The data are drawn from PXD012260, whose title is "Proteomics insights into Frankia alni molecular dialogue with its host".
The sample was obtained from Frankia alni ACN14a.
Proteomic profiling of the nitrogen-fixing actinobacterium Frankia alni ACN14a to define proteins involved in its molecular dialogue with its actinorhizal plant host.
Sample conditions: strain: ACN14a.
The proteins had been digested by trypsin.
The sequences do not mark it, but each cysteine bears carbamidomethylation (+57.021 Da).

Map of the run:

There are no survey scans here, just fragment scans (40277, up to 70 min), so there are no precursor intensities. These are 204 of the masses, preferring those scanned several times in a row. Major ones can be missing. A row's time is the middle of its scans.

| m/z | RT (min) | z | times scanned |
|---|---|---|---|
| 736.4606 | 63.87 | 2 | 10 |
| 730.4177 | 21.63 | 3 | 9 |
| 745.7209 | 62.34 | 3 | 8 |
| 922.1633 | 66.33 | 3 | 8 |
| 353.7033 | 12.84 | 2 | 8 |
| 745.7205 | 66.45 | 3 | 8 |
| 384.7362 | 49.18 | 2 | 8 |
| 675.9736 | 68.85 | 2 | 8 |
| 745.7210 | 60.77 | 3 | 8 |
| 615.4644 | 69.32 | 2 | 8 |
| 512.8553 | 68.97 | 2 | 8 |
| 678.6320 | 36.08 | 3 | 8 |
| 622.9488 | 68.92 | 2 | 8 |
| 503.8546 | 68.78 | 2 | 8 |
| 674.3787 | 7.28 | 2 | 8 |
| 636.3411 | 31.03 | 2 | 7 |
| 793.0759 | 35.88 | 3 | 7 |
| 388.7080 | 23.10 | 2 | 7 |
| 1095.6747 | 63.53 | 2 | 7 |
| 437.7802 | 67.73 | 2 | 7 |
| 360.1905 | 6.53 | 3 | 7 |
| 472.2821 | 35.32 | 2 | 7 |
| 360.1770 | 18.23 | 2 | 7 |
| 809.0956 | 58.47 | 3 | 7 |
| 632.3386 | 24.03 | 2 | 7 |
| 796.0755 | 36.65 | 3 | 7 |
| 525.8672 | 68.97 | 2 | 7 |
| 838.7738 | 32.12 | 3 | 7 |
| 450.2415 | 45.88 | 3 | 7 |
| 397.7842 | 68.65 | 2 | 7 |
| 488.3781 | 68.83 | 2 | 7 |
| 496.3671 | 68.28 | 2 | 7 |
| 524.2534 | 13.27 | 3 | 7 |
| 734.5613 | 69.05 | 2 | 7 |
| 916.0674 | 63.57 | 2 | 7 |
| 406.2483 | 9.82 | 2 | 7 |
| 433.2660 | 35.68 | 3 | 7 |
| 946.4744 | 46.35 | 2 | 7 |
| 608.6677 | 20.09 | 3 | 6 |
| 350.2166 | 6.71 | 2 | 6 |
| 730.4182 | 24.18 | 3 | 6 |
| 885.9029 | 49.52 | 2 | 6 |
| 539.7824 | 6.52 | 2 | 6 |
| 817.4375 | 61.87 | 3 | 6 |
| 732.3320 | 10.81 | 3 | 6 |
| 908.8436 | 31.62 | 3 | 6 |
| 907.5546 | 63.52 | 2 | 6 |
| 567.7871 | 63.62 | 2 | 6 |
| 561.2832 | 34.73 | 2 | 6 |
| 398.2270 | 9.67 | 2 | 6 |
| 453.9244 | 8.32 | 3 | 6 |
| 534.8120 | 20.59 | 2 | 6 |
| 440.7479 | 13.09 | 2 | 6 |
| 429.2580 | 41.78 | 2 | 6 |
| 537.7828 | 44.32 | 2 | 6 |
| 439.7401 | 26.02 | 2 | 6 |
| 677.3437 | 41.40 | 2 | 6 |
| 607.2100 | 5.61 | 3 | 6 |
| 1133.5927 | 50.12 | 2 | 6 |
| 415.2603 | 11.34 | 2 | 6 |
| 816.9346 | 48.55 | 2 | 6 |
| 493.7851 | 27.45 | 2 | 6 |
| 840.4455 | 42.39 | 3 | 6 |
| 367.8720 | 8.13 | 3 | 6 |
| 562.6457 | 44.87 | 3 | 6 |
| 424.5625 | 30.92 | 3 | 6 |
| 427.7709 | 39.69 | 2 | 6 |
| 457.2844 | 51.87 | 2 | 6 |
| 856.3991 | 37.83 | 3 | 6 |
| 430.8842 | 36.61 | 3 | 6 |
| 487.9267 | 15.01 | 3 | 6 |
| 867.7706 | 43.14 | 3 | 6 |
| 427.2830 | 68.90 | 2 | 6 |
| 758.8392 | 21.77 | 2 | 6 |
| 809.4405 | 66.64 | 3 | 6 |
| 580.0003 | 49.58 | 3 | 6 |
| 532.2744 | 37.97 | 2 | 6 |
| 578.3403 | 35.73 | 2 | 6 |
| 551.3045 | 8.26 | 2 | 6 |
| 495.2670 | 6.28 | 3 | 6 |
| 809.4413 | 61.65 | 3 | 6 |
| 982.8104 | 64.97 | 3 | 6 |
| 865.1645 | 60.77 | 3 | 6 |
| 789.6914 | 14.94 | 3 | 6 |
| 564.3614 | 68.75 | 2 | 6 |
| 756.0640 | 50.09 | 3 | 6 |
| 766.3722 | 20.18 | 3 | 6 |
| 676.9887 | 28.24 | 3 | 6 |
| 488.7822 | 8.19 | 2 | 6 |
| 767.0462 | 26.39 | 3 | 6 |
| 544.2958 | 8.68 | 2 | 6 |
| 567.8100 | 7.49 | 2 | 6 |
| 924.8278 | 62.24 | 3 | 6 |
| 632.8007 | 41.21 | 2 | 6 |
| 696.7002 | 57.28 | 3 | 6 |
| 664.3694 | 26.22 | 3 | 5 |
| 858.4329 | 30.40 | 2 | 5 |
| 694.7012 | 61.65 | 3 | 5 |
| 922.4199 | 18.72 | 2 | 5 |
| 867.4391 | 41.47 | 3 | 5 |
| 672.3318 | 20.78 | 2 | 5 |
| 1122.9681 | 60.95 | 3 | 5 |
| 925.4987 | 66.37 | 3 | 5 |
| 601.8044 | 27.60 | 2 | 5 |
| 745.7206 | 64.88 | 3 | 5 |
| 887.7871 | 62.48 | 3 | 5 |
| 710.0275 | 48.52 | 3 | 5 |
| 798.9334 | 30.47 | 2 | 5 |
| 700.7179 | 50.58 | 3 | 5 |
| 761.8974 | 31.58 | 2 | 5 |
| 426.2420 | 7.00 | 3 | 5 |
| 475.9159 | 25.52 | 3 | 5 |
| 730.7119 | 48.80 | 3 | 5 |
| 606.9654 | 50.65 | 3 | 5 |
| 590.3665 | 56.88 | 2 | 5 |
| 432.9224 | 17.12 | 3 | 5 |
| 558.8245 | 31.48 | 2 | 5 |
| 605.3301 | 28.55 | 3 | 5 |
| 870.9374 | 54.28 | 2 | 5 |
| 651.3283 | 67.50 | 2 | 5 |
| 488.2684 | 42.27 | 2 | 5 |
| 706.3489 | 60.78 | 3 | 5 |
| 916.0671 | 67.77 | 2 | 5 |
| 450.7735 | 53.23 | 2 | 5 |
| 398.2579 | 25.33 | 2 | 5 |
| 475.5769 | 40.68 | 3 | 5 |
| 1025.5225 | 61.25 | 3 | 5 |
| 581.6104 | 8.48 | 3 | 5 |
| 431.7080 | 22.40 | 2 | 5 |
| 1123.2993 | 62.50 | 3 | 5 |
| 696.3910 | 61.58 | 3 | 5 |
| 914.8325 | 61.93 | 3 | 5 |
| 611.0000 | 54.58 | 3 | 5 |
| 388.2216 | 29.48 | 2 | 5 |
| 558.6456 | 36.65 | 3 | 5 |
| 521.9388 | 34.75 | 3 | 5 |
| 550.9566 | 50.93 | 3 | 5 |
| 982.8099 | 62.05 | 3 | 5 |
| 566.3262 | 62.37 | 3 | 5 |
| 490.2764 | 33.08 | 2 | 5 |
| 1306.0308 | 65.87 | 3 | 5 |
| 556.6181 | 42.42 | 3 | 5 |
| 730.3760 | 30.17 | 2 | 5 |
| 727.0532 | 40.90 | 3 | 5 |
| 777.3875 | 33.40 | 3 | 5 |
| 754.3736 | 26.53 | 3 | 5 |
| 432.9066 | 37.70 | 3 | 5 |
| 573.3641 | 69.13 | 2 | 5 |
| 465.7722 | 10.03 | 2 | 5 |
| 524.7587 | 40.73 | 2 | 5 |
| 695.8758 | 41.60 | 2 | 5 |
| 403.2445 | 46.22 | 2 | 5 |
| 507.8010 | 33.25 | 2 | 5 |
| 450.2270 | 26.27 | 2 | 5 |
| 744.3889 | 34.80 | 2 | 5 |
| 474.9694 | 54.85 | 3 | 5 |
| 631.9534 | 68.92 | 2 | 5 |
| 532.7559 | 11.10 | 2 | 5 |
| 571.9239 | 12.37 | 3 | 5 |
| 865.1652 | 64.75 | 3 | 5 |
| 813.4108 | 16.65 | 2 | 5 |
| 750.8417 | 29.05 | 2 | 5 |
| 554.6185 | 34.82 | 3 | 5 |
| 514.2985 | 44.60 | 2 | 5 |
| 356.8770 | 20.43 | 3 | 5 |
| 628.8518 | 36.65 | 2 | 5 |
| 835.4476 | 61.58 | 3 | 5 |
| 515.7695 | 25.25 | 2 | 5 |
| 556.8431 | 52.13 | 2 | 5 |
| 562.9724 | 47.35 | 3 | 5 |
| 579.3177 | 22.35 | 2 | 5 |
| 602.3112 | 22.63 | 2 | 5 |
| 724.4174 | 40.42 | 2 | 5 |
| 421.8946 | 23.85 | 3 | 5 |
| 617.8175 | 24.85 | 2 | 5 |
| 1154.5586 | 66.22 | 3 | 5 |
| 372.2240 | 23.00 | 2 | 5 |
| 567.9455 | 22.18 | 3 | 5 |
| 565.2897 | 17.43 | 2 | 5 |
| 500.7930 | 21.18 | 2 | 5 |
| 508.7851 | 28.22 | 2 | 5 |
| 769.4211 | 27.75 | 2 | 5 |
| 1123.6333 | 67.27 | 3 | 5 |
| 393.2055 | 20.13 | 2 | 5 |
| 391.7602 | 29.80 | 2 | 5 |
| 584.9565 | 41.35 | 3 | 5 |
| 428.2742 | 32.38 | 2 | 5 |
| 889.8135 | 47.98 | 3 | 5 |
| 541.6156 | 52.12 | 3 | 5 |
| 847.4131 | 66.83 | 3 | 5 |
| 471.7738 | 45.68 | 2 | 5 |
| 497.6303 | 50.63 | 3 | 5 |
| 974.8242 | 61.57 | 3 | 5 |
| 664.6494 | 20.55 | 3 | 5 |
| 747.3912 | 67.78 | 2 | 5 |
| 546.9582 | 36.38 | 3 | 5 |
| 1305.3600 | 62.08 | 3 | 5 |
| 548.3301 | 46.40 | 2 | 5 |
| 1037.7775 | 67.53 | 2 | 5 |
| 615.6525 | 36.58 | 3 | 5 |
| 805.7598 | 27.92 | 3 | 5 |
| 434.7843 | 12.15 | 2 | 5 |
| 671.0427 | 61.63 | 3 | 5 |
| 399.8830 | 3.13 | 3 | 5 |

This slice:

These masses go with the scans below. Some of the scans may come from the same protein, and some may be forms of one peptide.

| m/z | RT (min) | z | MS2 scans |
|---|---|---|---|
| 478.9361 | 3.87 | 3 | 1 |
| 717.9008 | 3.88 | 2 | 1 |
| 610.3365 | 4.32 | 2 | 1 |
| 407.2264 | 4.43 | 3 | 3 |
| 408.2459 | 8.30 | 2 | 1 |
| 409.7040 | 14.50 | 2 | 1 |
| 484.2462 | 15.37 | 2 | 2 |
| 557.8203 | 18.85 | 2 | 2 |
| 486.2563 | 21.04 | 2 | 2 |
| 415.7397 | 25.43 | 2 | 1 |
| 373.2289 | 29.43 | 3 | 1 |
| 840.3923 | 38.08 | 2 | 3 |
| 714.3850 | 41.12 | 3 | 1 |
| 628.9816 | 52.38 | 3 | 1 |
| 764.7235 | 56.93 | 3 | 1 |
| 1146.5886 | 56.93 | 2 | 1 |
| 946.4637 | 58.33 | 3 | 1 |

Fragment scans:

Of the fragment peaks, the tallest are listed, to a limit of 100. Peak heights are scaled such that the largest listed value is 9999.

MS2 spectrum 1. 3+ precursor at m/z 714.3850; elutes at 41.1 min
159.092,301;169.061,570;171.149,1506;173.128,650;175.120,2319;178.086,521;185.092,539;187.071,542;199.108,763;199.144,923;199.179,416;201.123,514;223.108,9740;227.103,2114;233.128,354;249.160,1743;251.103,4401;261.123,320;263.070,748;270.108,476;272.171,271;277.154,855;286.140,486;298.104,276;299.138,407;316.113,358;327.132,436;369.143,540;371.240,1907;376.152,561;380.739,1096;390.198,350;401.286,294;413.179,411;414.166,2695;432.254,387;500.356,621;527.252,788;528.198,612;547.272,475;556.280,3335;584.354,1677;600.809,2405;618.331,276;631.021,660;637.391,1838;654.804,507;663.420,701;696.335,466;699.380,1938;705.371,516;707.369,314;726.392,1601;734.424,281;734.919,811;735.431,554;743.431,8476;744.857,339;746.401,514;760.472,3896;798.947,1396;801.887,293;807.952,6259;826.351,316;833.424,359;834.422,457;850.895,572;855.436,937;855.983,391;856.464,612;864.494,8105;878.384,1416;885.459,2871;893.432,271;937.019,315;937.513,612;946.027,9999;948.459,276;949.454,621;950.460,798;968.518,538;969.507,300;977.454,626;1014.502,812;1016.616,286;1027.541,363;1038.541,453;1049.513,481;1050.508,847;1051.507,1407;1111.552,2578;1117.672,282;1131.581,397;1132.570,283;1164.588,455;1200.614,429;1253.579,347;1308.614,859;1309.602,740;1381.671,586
Annotation: 175.12 = y1, 401.29 = y3, 500.36 = y4, 663.42 = y5, 760.47 = y6, 380.74 = y6(2+), 1016.62 = y9, 1117.67 = y10, 637.39 = y11(2+), 743.43 = y13(2+), 807.95 = y14(2+), 864.49 = y15(2+), 946.03 = y16(2+), 631.02 = y16(3+), 251.10 = b2, 414.17 = b3, 527.25 = b4, 1253.58 = b11, 1381.67 = b12, 734.42 = y13-H2O(2+), 734.92 = y13-NH3(2+), 798.95 = y14-H2O(2+), 855.98 = y15-NH3(2+), 937.02 = y16-H2O(2+), 937.51 = y16-NH3(2+), 223.11 = a2, 199.11 = int(EP-CO), 227.10 = int(EP), 233.13 = int(PY-CO), 249.16 = int(YI-CO), 261.12 = int(PY), 277.15 = int(YI), 299.14 = int(YY-CO), 327.13 = int(YY)
Suggested sequence: SYYIEPDRTGAKPYVLLR (prob. 99%)
Likely also present: M[+15.9949]DLTDQSWSAVR, 2+, precursor 712.83. Ions: 263.07 = b2, 376.15 = b3, 432.25 = y4, 705.37 = y6, 833.42 = y7, 948.46 = y8

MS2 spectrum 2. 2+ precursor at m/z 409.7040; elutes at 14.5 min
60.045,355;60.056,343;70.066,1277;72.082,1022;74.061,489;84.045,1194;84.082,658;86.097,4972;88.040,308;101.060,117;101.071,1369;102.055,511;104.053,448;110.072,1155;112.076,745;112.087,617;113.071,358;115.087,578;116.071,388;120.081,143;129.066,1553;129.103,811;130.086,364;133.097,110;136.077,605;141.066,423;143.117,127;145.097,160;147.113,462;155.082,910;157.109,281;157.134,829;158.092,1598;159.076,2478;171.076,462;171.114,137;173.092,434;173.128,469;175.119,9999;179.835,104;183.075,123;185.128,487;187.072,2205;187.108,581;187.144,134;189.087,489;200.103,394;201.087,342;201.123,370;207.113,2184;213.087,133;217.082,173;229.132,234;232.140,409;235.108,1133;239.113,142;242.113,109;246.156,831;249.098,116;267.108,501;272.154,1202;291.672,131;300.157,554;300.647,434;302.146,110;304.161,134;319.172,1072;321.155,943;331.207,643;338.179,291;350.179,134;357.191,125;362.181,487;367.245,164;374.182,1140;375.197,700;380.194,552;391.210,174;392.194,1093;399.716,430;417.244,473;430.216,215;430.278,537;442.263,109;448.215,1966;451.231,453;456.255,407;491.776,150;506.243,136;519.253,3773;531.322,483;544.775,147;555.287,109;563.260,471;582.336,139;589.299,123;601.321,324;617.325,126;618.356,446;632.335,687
Annotation: 175.12 = y1, 232.14 = y2, 319.17 = y3, 448.22 = y4, 519.25 = y5, 632.34 = y6, 187.07 = b2, 300.16 = b3, 157.11 = y1-H2O, 158.09 = y1-NH3, 302.15 = y3-NH3, 88.04 = a1, 159.08 = a2, 157.13 = int(AL-CO), 173.09 = int(AE-CO), 183.08 = int(AE-H2O), 185.13 = int(AL), 189.09 = int(ES-CO), 201.09 = int(AE), 217.08 = int(ES), 60.05 = S immonium, 84.05 = E-H2O immonium, 86.10 = L/I immonium, 102.06 = E immonium, 112.09 = R-NH3 immonium
Suggested sequence: DALAESGR (prob. 99%)
Likely also present: HELASQGMEAR, 3+, precursor 410.19. Ions: 246.16 = y2, 267.11 = b2, 375.20 = y3, 380.19 = b3, 451.23 = b4, 506.24 = y4, 563.26 = y5

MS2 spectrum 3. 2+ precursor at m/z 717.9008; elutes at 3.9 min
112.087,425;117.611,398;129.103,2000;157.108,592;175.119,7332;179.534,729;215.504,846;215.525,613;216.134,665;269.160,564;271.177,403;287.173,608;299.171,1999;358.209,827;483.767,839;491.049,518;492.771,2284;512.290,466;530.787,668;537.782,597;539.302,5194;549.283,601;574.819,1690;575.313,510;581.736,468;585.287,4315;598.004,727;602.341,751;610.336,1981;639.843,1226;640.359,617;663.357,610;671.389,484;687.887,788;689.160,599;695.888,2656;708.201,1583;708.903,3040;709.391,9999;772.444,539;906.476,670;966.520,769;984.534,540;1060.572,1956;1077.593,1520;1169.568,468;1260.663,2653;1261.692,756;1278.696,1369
Annotation: 175.12 = y1, 671.39 = y6, 772.44 = y7, 1077.59 = y10, 539.30 = y10(2+), 574.82 = y11(2+), 610.34 = y12(2+), 216.13 = b2, 287.17 = b3, 358.21 = b4, 663.36 = b7, 906.48 = b10, 157.11 = y1-H2O, 512.29 = y4-NH3, 1060.57 = y10-NH3, 530.79 = y10-NH3(2+), 269.16 = b3-H2O, 709.39 = prec-NH3(2+), 271.18 = int(KAA), 112.09 = R-NH3 immonium
Suggested sequence: SKAAPAHTAAPTRR (prob. 99%)

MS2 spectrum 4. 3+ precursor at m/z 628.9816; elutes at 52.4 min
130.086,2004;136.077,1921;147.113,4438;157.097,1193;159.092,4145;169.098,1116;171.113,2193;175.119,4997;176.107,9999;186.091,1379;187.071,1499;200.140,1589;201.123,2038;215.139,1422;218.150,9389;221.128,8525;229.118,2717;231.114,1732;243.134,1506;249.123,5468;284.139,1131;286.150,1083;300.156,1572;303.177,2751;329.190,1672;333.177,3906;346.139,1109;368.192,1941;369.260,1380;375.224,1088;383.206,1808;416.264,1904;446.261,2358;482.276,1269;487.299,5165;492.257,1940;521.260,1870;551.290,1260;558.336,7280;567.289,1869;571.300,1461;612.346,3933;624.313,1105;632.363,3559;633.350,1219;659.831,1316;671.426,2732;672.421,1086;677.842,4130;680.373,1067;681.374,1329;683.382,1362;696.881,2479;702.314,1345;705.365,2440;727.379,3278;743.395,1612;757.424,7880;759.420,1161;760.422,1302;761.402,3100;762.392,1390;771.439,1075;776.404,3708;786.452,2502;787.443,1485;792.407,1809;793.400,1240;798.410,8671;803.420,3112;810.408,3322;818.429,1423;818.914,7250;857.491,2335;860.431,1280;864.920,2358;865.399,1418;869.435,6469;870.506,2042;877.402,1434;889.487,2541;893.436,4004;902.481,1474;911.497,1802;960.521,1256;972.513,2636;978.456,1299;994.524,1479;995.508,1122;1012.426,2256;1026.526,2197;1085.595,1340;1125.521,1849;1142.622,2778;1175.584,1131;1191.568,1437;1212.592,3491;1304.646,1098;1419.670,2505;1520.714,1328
Annotation: 147.11 = y1, 218.15 = y2, 333.18 = y3, 446.26 = y4, 632.36 = y6, 760.42 = y7, 696.88 = y12(2+), 761.40 = y13(2+), 818.91 = y14(2+), 869.44 = y15(2+), 249.12 = b2, 1012.43 = b8, 1125.52 = b9, 130.09 = y1-NH3, 200.14 = y2-H2O, 201.12 = y2-NH3, 743.40 = y7-NH3, 810.41 = y14-NH3(2+), 860.43 = y15-H2O(2+), 231.11 = b2-H2O, 346.14 = b3-H2O, 221.13 = a2, 300.16 = int(IDA), 136.08 = Y immonium
Suggested sequence: FTDEYREALQSVIDAK (prob. 99%)
Likely also present: LGGGTLPWVVEK, 2+, precursor 628.36. Ions: 171.11 = b2, 375.22 = y3, 757.42 = y6, 870.51 = y7, 1085.60 = y10, 1142.62 = y11

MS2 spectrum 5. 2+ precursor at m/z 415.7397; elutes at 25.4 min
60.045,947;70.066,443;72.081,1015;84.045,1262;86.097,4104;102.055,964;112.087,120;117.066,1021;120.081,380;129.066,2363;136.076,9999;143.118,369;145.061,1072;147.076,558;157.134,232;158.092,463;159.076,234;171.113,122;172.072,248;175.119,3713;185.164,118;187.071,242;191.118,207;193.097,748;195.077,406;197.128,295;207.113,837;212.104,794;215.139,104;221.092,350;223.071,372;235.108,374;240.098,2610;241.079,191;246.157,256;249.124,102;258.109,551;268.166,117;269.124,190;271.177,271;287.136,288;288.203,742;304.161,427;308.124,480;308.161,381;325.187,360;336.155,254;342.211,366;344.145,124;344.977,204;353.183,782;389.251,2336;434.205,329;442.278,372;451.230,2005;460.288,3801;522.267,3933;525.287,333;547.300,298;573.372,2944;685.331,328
Annotation: 175.12 = y1, 288.20 = y2, 389.25 = y3, 460.29 = y4, 573.37 = y5, 258.11 = b2, 158.09 = y1-NH3, 271.18 = y2-NH3, 442.28 = y4-H2O, 342.21 = y6-H2O(2+), 240.10 = b2-H2O, 241.08 = b2-NH3, 353.18 = b3-H2O, 102.06 = a1, 197.13 = int(TL-H2O), 215.14 = int(TL), 84.05 = E-H2O immonium, 86.10 = L/I immonium, 112.09 = R-NH3 immonium
Suggested sequence: EQLATLR (prob. 99%)
Likely also present: SGYAFER, 2+, precursor 415.20. Ions: 145.06 = b2, 304.16 = y2, 308.12 = b3, 451.23 = y3, 522.27 = y4, 685.33 = y5

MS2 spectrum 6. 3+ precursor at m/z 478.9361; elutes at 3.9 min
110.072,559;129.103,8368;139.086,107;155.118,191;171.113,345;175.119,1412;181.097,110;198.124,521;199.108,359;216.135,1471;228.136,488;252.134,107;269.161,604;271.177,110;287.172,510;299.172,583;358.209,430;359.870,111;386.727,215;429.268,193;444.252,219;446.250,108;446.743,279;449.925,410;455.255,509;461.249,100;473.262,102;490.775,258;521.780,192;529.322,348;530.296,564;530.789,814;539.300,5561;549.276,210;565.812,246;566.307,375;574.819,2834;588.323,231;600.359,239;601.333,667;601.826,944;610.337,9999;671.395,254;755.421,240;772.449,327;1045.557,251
Same neutral mass as scan 3, in a different charge state and at about the same time. Shared peaks include that scan's b3, b4, y1, y6, y7, y10(2+), y11(2+) and y12(2+).
Annotation: 175.12 = y1, 529.32 = y4, 600.36 = y5, 671.40 = y6, 772.45 = y7, 386.73 = y7(2+), 490.78 = y9(2+), 539.30 = y10(2+), 574.82 = y11(2+), 610.34 = y12(2+), 449.93 = y13(3+), 216.14 = b2, 287.17 = b3, 358.21 = b4, 228.14 = b5(2+), 755.42 = y7-NH3, 446.25 = y8-H2O(2+), 446.74 = y8-NH3(2+), 530.30 = y10-H2O(2+), 530.79 = y10-NH3(2+), 565.81 = y11-H2O(2+), 566.31 = y11-NH3(2+), 601.33 = y12-H2O(2+), 601.83 = y12-NH3(2+), 198.12 = b2-H2O, 199.11 = b2-NH3, 269.16 = b3-H2O, 473.26 = prec-NH3(3+), 271.18 = int(KAA), 549.28 = int(PAHTAA), 110.07 = H immonium
Suggested sequence: SKAAPAHTAAPTRR (prob. 99%)

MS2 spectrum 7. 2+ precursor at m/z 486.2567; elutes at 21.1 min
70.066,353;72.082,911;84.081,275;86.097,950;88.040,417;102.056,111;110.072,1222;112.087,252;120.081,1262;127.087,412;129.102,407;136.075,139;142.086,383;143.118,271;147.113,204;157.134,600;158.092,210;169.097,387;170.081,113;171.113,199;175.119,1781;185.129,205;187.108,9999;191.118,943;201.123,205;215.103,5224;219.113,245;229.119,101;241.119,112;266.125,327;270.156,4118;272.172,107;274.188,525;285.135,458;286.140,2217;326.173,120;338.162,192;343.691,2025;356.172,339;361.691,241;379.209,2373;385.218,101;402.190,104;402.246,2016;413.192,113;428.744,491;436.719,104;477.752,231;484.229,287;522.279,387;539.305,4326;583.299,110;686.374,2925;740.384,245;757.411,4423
Annotation: 175.12 = y1, 274.19 = y2, 402.25 = y3, 539.31 = y4, 270.16 = y4(2+), 686.37 = y5, 343.69 = y5(2+), 757.41 = y6, 379.21 = y6(2+), 428.74 = y7(2+), 215.10 = b2, 286.14 = b3, 158.09 = y1-NH3, 385.22 = y3-NH3, 522.28 = y4-NH3, 740.38 = y6-NH3, 88.04 = a1, 187.11 = a2, 143.12 = int(VA-CO), 171.11 = int(VA), 191.12 = int(AF-CO), 219.11 = int(AF), 266.13 = int(HQ), 285.14 = int(FH), 356.17 = int(AFH), 413.19 = int(FHQ), 484.23 = int(AFHQ), 72.08 = V immonium, 110.07 = H immonium, 112.09 = R-NH3 immonium, 120.08 = F immonium
Suggested sequence: DVAFHQVR (prob. 99%)

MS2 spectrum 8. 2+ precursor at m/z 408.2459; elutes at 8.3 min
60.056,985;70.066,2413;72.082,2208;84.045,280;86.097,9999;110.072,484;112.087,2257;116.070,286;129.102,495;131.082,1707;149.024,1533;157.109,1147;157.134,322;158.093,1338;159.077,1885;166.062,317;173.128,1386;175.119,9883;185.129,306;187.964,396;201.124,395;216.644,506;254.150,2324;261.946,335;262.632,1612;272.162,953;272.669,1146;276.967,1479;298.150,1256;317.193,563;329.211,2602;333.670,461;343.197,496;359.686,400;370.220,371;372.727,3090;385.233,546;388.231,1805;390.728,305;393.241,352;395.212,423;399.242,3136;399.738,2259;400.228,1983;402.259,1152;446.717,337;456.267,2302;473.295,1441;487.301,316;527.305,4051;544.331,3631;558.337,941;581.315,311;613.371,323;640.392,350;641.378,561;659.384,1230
Annotation: 175.12 = y1, 402.26 = y3, 473.30 = y4, 544.33 = y5, 272.67 = y5(2+), 329.21 = y6(2+), 372.73 = y7(2+), 159.08 = b2, 272.16 = b3, 343.20 = b4, 641.38 = b7, 157.11 = y1-H2O, 158.09 = y1-NH3, 385.23 = y3-NH3, 456.27 = y4-NH3, 527.31 = y5-NH3, 640.39 = y6-NH3, 254.15 = b3-H2O, 131.08 = a2, 399.24 = prec-H2O(2+), 399.74 = prec-NH3(2+), 157.13 = int(IA-CO), 173.13 = int(SI-CO), 185.13 = int(IA), 201.12 = int(SI), 370.22 = int(AAAR), 86.10 = L/I immonium, 112.09 = R-NH3 immonium
Suggested sequence: ASIAAARR (prob. 99%)

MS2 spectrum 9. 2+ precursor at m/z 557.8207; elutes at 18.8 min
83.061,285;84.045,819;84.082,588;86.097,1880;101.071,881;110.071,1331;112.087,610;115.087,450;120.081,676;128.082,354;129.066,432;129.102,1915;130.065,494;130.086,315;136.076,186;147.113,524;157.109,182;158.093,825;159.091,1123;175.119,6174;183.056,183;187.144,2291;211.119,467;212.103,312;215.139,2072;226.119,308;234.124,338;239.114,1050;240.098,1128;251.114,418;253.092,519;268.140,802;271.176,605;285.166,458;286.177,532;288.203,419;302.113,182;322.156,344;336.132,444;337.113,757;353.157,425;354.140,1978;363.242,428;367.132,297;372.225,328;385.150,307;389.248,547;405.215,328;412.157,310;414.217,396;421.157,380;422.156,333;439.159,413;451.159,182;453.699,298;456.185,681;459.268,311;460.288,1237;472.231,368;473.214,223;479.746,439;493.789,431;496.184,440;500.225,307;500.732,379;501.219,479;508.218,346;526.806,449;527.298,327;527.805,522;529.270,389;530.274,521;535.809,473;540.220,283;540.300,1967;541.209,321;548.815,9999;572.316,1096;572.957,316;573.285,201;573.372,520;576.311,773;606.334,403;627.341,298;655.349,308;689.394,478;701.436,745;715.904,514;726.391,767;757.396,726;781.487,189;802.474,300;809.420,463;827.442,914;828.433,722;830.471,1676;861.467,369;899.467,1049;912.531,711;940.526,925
Compared with scan 5, this peptide measures about 284.16 Da heavier. The peaks in common include that scan's y1, y2, y3, y4 and y5.
Annotation: 175.12 = y1, 288.20 = y2, 389.25 = y3, 460.29 = y4, 573.37 = y5, 701.44 = y6, 830.47 = y7, 493.79 = y8(2+), 285.17 = b2, 414.22 = b3, 655.35 = b5, 726.39 = b6, 827.44 = b7, 940.53 = b8, 157.11 = y1-H2O, 158.09 = y1-NH3, 271.18 = y2-NH3, 372.23 = y3-NH3, 268.14 = b2-NH3, 809.42 = b7-H2O, 405.22 = b7-H2O(2+), 101.07 = a1, 912.53 = a8, 548.82 = prec-H2O(2+), 84.05 = E-H2O immonium, 86.10 = L/I immonium, 112.09 = R-NH3 immonium
Suggested sequence: QREQLATLR (prob. 99%)
Likely also present: TIAAGQPGSGVR, 2+, precursor 557.30. Ions: 215.14 = b2, 286.18 = b3, 572.32 = y6, 757.40 = y8, 828.43 = y9, 899.47 = y10

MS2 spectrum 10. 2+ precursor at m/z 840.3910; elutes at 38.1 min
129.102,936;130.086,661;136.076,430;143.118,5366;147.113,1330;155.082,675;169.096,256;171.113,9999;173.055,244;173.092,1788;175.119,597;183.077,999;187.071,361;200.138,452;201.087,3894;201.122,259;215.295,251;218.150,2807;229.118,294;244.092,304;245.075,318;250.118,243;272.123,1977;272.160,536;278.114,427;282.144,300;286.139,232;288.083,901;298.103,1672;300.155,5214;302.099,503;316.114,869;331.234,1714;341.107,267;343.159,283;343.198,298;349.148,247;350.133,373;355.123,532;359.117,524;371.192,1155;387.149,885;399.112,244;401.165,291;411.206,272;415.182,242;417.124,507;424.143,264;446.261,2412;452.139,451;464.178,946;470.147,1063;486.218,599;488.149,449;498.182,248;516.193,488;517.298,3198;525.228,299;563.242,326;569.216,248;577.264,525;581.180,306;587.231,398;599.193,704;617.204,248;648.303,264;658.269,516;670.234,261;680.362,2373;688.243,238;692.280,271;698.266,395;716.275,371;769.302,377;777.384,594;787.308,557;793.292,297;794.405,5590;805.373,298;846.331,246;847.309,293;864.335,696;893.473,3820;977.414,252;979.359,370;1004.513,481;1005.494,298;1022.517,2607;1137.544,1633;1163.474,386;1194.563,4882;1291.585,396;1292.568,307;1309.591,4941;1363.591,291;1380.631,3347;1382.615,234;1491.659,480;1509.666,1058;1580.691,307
Annotation: 147.11 = y1, 218.15 = y2, 331.23 = y3, 446.26 = y4, 517.30 = y5, 680.36 = y6, 794.41 = y7, 893.47 = y8, 1022.52 = y9, 1137.54 = y10, 1194.56 = y11, 1309.59 = y12, 1380.63 = y13, 1509.67 = y14, 171.11 = b2, 300.16 = b3, 371.19 = b4, 486.22 = b5, 658.27 = b7, 787.31 = b8, 129.10 = y1-H2O, 130.09 = y1-NH3, 200.14 = y2-H2O, 201.12 = y2-NH3, 777.38 = y7-NH3, 1004.51 = y9-H2O, 1005.49 = y9-NH3, 1291.59 = y12-H2O, 1292.57 = y12-NH3, 1363.59 = y13-NH3, 1491.66 = y14-H2O, 282.14 = b3-H2O, 525.23 = b6-H2O, 769.30 = b8-H2O, 143.12 = a2, 272.16 = a3, 343.20 = a4, 173.06 = int(DG), 173.09 = int(AE-CO), 183.08 = int(AE-H2O), 187.07 = int(AD), 201.09 = int(AE), 229.12 = int(EV), 244.09 = int(ADG), 245.08 = int(DE), 250.12 = int(NY-CO), 272.12 = int(AEA), 278.11 = int(NY), 288.08 = int(DGD), 298.10 = int(EAD-H2O), 302.10 = int(GDE), 316.11 = int(EAD), 343.16 = int(EVN), 349.15 = int(NYA), 350.13 = int(YAD), 387.15 = int(AEAD), 401.17 = int(GDEV), 417.12 = int(DGDE), 464.18 = int(NYAD), 136.08 = Y immonium
Suggested sequence: VAEADGDEVNYADIAK (prob. 99%)

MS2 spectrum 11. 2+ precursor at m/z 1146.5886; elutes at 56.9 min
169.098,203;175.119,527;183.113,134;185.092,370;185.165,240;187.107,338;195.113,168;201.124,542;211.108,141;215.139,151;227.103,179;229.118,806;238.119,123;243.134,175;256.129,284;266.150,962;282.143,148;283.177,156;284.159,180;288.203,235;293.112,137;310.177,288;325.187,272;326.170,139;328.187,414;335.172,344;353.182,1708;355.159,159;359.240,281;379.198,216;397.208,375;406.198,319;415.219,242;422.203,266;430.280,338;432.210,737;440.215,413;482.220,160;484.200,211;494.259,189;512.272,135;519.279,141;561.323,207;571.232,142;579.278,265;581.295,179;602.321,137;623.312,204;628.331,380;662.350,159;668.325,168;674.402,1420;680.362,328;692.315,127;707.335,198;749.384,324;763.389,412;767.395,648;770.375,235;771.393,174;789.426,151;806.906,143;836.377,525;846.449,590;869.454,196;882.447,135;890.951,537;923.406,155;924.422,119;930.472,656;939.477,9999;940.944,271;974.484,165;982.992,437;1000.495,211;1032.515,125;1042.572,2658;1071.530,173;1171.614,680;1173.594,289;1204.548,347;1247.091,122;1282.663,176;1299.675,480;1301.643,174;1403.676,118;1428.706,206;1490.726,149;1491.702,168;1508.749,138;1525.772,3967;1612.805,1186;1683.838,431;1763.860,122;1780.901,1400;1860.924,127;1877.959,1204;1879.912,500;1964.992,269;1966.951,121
Annotation: 175.12 = y1, 288.20 = y2, 359.24 = y3, 430.28 = y4, 561.32 = y5, 674.40 = y6, 789.43 = y7, 846.45 = y8, 1042.57 = y10, 1171.61 = y11, 1299.68 = y12, 1428.71 = y13, 1525.77 = y14, 763.39 = y14(2+), 1612.81 = y15, 806.91 = y15(2+), 1683.84 = y16, 1780.90 = y17, 890.95 = y17(2+), 1877.96 = y18, 939.48 = y18(2+), 1964.99 = y19, 982.99 = y19(2+), 229.12 = b2, 328.19 = b3, 415.22 = b4, 512.27 = b5, 680.36 = b7, 767.40 = b8, 1508.75 = y14-NH3, 1763.86 = y17-NH3, 1860.92 = y18-NH3, 930.47 = y18-H2O(2+), 974.48 = y19-NH3(2+), 211.11 = b2-H2O, 310.18 = b3-H2O, 397.21 = b4-H2O, 494.26 = b5-H2O, 662.35 = b7-H2O, 749.38 = b8-H2O, 201.12 = a2, 169.10 = int(PA), 185.09 = int(SP), 187.11 = int(VS), 195.11 = int(PP), 227.10 = int(PE), 238.12 = int(PAS-H2O), 256.13 = int(PAS), 266.15 = int(PPA), 282.14 = int(SPP), 284.16 = int(VSP), 326.17 = int(EPV), 353.18 = int(SPPA), 355.16 = int(PEQ), 484.20 = int(PEQE), 579.28 = int(PPASPE)
Suggested sequence: EVVSPPASPEQEPVGDLMAALR (prob. 90%)
Likely also present: IVNGAGGTEIARYDLTEDASTETAMVFGEVYR, 3+, precursor 1145.88. Ions: 623.31 = y5, 869.45 = y7, 1000.50 = y8, 1071.53 = y9

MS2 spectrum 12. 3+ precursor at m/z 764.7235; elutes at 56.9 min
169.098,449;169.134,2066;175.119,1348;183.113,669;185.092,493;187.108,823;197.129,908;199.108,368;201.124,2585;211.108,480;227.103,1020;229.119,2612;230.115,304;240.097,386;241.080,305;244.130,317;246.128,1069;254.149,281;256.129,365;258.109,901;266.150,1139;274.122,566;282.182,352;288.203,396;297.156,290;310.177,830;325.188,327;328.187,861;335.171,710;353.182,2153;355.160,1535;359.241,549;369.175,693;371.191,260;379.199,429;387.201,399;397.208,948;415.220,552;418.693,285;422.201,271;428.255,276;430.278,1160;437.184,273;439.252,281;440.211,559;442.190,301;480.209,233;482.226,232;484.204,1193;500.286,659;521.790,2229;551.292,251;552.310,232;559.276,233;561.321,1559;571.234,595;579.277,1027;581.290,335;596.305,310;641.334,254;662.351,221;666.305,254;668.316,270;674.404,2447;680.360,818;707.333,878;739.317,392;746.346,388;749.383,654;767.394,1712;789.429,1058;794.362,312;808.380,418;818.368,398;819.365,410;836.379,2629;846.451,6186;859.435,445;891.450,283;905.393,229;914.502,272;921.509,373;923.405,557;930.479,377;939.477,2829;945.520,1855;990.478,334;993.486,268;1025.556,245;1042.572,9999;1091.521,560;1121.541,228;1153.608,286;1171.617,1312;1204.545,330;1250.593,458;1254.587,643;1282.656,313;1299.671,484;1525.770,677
The same neutral mass as scan 11, at another charge and at about the same time. Shared peaks include scan 11's y6, y7, y8, y10, y11, y12, y14 and y18(2+).
Annotation: 175.12 = y1, 288.20 = y2, 359.24 = y3, 430.28 = y4, 561.32 = y5, 674.40 = y6, 789.43 = y7, 846.45 = y8, 945.52 = y9, 1042.57 = y10, 521.79 = y10(2+), 1171.62 = y11, 1299.67 = y12, 1525.77 = y14, 939.48 = y18(2+), 229.12 = b2, 328.19 = b3, 415.22 = b4, 680.36 = b7, 767.39 = b8, 993.49 = b10, 1121.54 = b11, 1250.59 = b12, 1153.61 = y11-H2O, 1282.66 = y12-NH3, 641.33 = y12-H2O(2+), 930.48 = y18-H2O(2+), 211.11 = b2-H2O, 310.18 = b3-H2O, 397.21 = b4-H2O, 662.35 = b7-H2O, 749.38 = b8-H2O, 201.12 = a2, 169.10 = int(PA), 169.13 = int(PV-CO), 185.09 = int(SP), 187.11 = int(VS), 197.13 = int(PV), 199.11 = int(PE-CO), 227.10 = int(PE), 230.12 = int(EQ-CO), 240.10 = int(EQ-H2O), 254.15 = int(PVG), 256.13 = int(PAS), 258.11 = int(EQ), 266.15 = int(PPA), 274.12 = int(MAA), 353.18 = int(SPPA), 355.16 = int(PEQ), 369.18 = int(PVGD), 482.23 = int(PASPE), 484.20 = int(PEQE), 579.28 = int(PPASPE)
Suggested sequence: EVVSPPASPEQEPVGDLMAALR (prob. 99%)

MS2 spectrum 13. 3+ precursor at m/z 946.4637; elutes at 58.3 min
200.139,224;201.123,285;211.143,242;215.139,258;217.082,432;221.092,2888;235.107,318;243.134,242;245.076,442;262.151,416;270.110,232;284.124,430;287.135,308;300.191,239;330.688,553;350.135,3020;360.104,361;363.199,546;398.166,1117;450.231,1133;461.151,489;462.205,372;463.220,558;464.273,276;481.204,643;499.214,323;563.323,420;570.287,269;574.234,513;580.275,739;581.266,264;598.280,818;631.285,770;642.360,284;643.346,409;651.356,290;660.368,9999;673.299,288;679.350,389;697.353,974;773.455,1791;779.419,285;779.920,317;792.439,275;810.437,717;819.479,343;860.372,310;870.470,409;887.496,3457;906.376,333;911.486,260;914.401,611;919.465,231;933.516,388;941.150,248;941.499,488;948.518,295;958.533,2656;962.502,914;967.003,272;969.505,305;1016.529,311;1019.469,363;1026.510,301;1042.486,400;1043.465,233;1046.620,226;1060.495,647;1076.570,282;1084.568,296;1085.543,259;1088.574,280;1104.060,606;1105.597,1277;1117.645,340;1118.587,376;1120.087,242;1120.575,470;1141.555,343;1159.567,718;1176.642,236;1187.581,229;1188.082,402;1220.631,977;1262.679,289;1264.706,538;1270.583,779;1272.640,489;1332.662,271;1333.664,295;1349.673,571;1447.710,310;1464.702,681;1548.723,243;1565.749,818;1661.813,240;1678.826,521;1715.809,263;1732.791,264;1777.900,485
Annotation: 262.15 = y2, 363.20 = y3, 450.23 = y4, 660.37 = y6, 330.69 = y6(2+), 773.46 = y7, 887.50 = y8, 958.53 = y9, 1105.60 = y10, 1220.63 = y11, 1349.67 = y12, 1464.70 = y13, 1565.75 = y14, 1678.83 = y15, 1777.90 = y16, 1188.08 = y22(2+), 221.09 = b2, 350.14 = b3, 463.22 = b4, 860.37 = b8, 1060.50 = b10, 1159.57 = b11, 1272.64 = b12, 1732.79 = b16, 642.36 = y6-H2O, 643.35 = y6-NH3, 870.47 = y8-NH3, 941.50 = y9-NH3, 1088.57 = y10-NH3, 1548.72 = y14-NH3, 1661.81 = y15-NH3, 1042.49 = b10-H2O, 1043.47 = b10-NH3, 1141.56 = b11-H2O, 201.12 = int(TV), 211.14 = int(LP), 215.14 = int(LT), 217.08 = int(TD), 243.13 = int(EL), 245.08 = int(DE), 270.11 = int(PDG), 287.14 = int(GQT), 300.19 = int(TVV), 360.10 = int(DED), 398.17 = int(PDGQ), 461.15 = int(TDED), 499.21 = int(PDGQT), 598.28 = int(PDGQTV)
Suggested sequence: GYELPDGQTVVLTDEDFANLPLSTSR (prob. 99%)
Likely also present: TEPADIFALNPTIVYAR, 2+, precursor 946.00. Ions: 819.48 = y7, 933.52 = y8, 1117.65 = y10, 1264.71 = y11

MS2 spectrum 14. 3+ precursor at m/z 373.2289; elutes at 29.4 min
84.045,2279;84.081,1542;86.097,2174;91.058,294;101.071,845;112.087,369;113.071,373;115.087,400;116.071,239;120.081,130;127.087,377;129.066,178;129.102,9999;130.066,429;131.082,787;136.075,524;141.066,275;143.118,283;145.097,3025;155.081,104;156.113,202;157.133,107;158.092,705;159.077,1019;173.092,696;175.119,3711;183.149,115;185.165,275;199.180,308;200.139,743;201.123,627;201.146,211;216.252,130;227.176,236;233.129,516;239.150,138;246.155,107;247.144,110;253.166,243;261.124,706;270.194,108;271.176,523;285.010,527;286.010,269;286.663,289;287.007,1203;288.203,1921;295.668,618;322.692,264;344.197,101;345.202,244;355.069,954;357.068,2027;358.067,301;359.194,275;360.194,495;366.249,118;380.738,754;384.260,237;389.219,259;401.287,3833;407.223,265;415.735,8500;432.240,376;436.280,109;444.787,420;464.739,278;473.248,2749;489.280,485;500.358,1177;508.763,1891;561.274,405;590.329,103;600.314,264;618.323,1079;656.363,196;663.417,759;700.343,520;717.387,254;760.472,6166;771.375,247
Relative to scan 1, this peptide measures about 1023.47 Da lighter. The peaks in common include that scan's y1, y3, y4, y5, y6 and y6(2+).
Annotation: 175.12 = y1, 288.20 = y2, 401.29 = y3, 201.15 = y3(2+), 500.36 = y4, 663.42 = y5, 760.47 = y6, 380.74 = y6(2+), 444.79 = y7(2+), 159.08 = b2, 618.32 = b6, 717.39 = b7, 158.09 = y1-NH3, 270.19 = y2-H2O, 271.18 = y2-NH3, 384.26 = y3-NH3, 141.07 = b2-H2O, 600.31 = b6-H2O, 407.22 = b8-NH3(2+), 131.08 = a2, 590.33 = a6, 101.07 = int(GA-CO), 129.07 = int(GA), 199.18 = int(LL-CO), 200.14 = int(AK), 227.18 = int(LL), 233.13 = int(PY-CO), 261.12 = int(PY), 360.19 = int(PYV), 389.22 = int(KPY), 84.08 = K-NH3 immonium, 86.10 = L/I immonium, 112.09 = R-NH3 immonium, 136.08 = Y immonium
Suggested sequence: TGAKPYVLLR (prob. 99%)

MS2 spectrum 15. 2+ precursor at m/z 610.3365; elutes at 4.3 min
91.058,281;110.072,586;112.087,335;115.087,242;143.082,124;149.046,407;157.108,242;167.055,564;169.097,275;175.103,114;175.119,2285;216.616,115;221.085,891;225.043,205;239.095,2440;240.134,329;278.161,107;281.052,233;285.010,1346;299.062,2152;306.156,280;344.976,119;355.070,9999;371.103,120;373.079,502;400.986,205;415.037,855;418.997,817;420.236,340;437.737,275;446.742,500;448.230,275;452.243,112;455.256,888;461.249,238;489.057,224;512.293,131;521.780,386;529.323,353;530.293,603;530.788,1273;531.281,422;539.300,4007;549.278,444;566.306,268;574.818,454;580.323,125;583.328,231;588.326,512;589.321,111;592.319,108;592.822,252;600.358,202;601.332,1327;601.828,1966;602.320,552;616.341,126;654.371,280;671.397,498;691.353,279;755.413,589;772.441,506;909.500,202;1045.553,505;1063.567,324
Compared with scan 6, the neutral mass is about 215.13 Da lighter. The peaks in common include scan 6's y1, y4, y5, y6, y7, y10(2+) and y11(2+). Shifted by that mass: scan 6's b4 to 143.08 (b2 here).
Annotation: 175.12 = y1, 529.32 = y4, 600.36 = y5, 671.40 = y6, 772.44 = y7, 909.50 = y8, 455.26 = y8(2+), 539.30 = y10(2+), 574.82 = y11(2+), 143.08 = b2, 240.13 = b3, 448.23 = b5, 549.28 = b6, 691.35 = b8, 1045.55 = b11, 157.11 = y1-H2O, 512.29 = y4-NH3, 583.33 = y5-NH3, 654.37 = y6-NH3, 755.41 = y7-NH3, 446.74 = y8-NH3(2+), 530.29 = y10-H2O(2+), 530.79 = y10-NH3(2+), 566.31 = y11-NH3(2+), 115.09 = a2, 420.24 = a5, 601.33 = prec-H2O(2+), 601.83 = prec-NH3(2+), 169.10 = int(AP), 306.16 = int(PAH), 110.07 = H immonium, 112.09 = R-NH3 immonium
Suggested sequence: AAPAHTAAPTRR (prob. 99%)

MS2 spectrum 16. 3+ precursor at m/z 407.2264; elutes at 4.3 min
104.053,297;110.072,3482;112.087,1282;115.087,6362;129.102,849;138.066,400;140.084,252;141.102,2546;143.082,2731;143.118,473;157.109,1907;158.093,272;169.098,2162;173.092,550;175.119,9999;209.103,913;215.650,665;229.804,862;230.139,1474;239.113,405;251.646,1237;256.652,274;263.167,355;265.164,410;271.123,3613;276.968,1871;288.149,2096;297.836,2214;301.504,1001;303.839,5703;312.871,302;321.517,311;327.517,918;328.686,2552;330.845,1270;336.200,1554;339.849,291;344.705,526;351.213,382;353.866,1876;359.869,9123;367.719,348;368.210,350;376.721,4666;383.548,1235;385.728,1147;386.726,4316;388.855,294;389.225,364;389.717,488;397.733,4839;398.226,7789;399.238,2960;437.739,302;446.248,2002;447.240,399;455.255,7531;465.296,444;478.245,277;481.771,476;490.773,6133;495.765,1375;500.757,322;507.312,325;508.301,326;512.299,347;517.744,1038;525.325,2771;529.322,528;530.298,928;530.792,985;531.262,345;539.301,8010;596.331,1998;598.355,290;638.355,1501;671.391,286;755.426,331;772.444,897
The same neutral mass as scan 15, in a different charge state and at about the same time. Recurring here: scan 15's b2, y1, y4, y6, y7, y8(2+) and y10(2+).
Annotation: 175.12 = y1, 529.32 = y4, 265.16 = y4(2+), 671.39 = y6, 336.20 = y6(2+), 772.44 = y7, 386.73 = y7(2+), 455.26 = y8(2+), 490.77 = y9(2+), 327.52 = y9(3+), 539.30 = y10(2+), 359.87 = y10(3+), 383.55 = y11(3+), 143.08 = b2, 157.11 = y1-H2O, 158.09 = y1-NH3, 512.30 = y4-NH3, 256.65 = y4-NH3(2+), 446.25 = y8-H2O(2+), 481.77 = y9-H2O(2+), 530.30 = y10-H2O(2+), 530.79 = y10-NH3(2+), 115.09 = a2, 141.10 = int(AP-CO), 169.10 = int(AP), 173.09 = int(TA), 209.10 = int(AH), 239.11 = int(HT), 478.25 = int(PAHTA), 110.07 = H immonium, 112.09 = R-NH3 immonium
Suggested sequence: AAPAHTAAPTRR (prob. 99%)

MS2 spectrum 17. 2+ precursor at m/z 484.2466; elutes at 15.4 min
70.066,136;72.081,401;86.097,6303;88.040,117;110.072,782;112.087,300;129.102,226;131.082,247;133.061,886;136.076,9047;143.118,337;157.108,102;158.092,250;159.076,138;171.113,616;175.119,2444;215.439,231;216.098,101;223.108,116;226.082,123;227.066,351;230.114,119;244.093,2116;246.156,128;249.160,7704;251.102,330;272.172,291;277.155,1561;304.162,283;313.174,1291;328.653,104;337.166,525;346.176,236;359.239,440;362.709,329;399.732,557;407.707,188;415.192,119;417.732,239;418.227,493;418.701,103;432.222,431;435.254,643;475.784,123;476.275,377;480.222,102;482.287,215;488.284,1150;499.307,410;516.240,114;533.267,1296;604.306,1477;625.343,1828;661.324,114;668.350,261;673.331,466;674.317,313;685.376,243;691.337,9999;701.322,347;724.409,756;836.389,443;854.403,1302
Annotation: 175.12 = y1, 304.16 = y2, 432.22 = y3, 533.27 = y4, 604.31 = y5, 691.34 = y6, 346.18 = y6(2+), 854.40 = y7, 277.16 = b2, 157.11 = y1-H2O, 158.09 = y1-NH3, 415.19 = y3-NH3, 516.24 = y4-NH3, 673.33 = y6-H2O, 674.32 = y6-NH3, 337.17 = y6-H2O(2+), 836.39 = y7-H2O, 418.70 = y7-H2O(2+), 249.16 = a2, 131.08 = int(SA-CO), 159.08 = int(SA), 223.11 = int(YS-CO), 230.11 = int(TQ), 251.10 = int(YS), 86.10 = L/I immonium, 112.09 = R-NH3 immonium, 136.08 = Y immonium
Suggested sequence: LYSATQER (prob. 99%)

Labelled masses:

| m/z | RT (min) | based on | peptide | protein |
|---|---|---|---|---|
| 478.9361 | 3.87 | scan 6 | SKAAPAHTAAPTRR | Non-homologous end joining protein Ku (Q0RCZ8) |
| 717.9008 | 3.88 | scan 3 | SKAAPAHTAAPTRR | Non-homologous end joining protein Ku (Q0RCZ8) |
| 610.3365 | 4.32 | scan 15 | AAPAHTAAPTRR | Non-homologous end joining protein Ku (Q0RCZ8) |
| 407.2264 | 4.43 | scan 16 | AAPAHTAAPTRR | Non-homologous end joining protein Ku (Q0RCZ8) |
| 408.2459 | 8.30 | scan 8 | ASIAAARR | Non-homologous end joining protein Ku (Q0RCZ8) |
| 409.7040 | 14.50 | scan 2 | DALAESGR | Non-homologous end joining protein Ku (Q0RCZ8) |
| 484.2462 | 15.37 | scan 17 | LYSATQER | Non-homologous end joining protein Ku (Q0RCZ8) |
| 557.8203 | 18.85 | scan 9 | QREQLATLR | Non-homologous end joining protein Ku (Q0RCZ8) |
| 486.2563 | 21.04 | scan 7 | DVAFHQVR | Non-homologous end joining protein Ku (Q0RCZ8) |
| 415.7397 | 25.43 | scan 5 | EQLATLR | Non-homologous end joining protein Ku (Q0RCZ8) |
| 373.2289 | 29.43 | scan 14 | TGAKPYVLLR | Non-homologous end joining protein Ku (Q0RCZ8) |
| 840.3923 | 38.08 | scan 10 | VAEADGDEVNYADIAK | Non-homologous end joining protein Ku (Q0RCZ8) |
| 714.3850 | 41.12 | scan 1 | SYYIEPDRTGAKPYVLLR | Non-homologous end joining protein Ku (Q0RCZ8) |
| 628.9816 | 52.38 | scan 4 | FTDEYREALQSVIDAK | Non-homologous end joining protein Ku (Q0RCZ8) |
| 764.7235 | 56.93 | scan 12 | EVVSPPASPEQEPVGDLMAALR | Non-homologous end joining protein Ku (Q0RCZ8) |
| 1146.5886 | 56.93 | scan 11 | EVVSPPASPEQEPVGDLMAALR | Non-homologous end joining protein Ku (Q0RCZ8) |
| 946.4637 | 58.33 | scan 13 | GYELPDGQTVVLTDEDFANLPLSTSR | Non-homologous end joining protein Ku (Q0RCZ8) |

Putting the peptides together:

- Scans 1, 2, 3, 4, 5, 6, 7, 8, 9, 10, 11, 12, 13, 14, 15, 16 and 17: 14 peptides of Non-homologous end joining protein Ku (ku, Q0RCZ8). These scans cover residues 20-35, 47-88, 109-134, 144-152, 207-222, 227-256 and 355-368 of its 370 residues.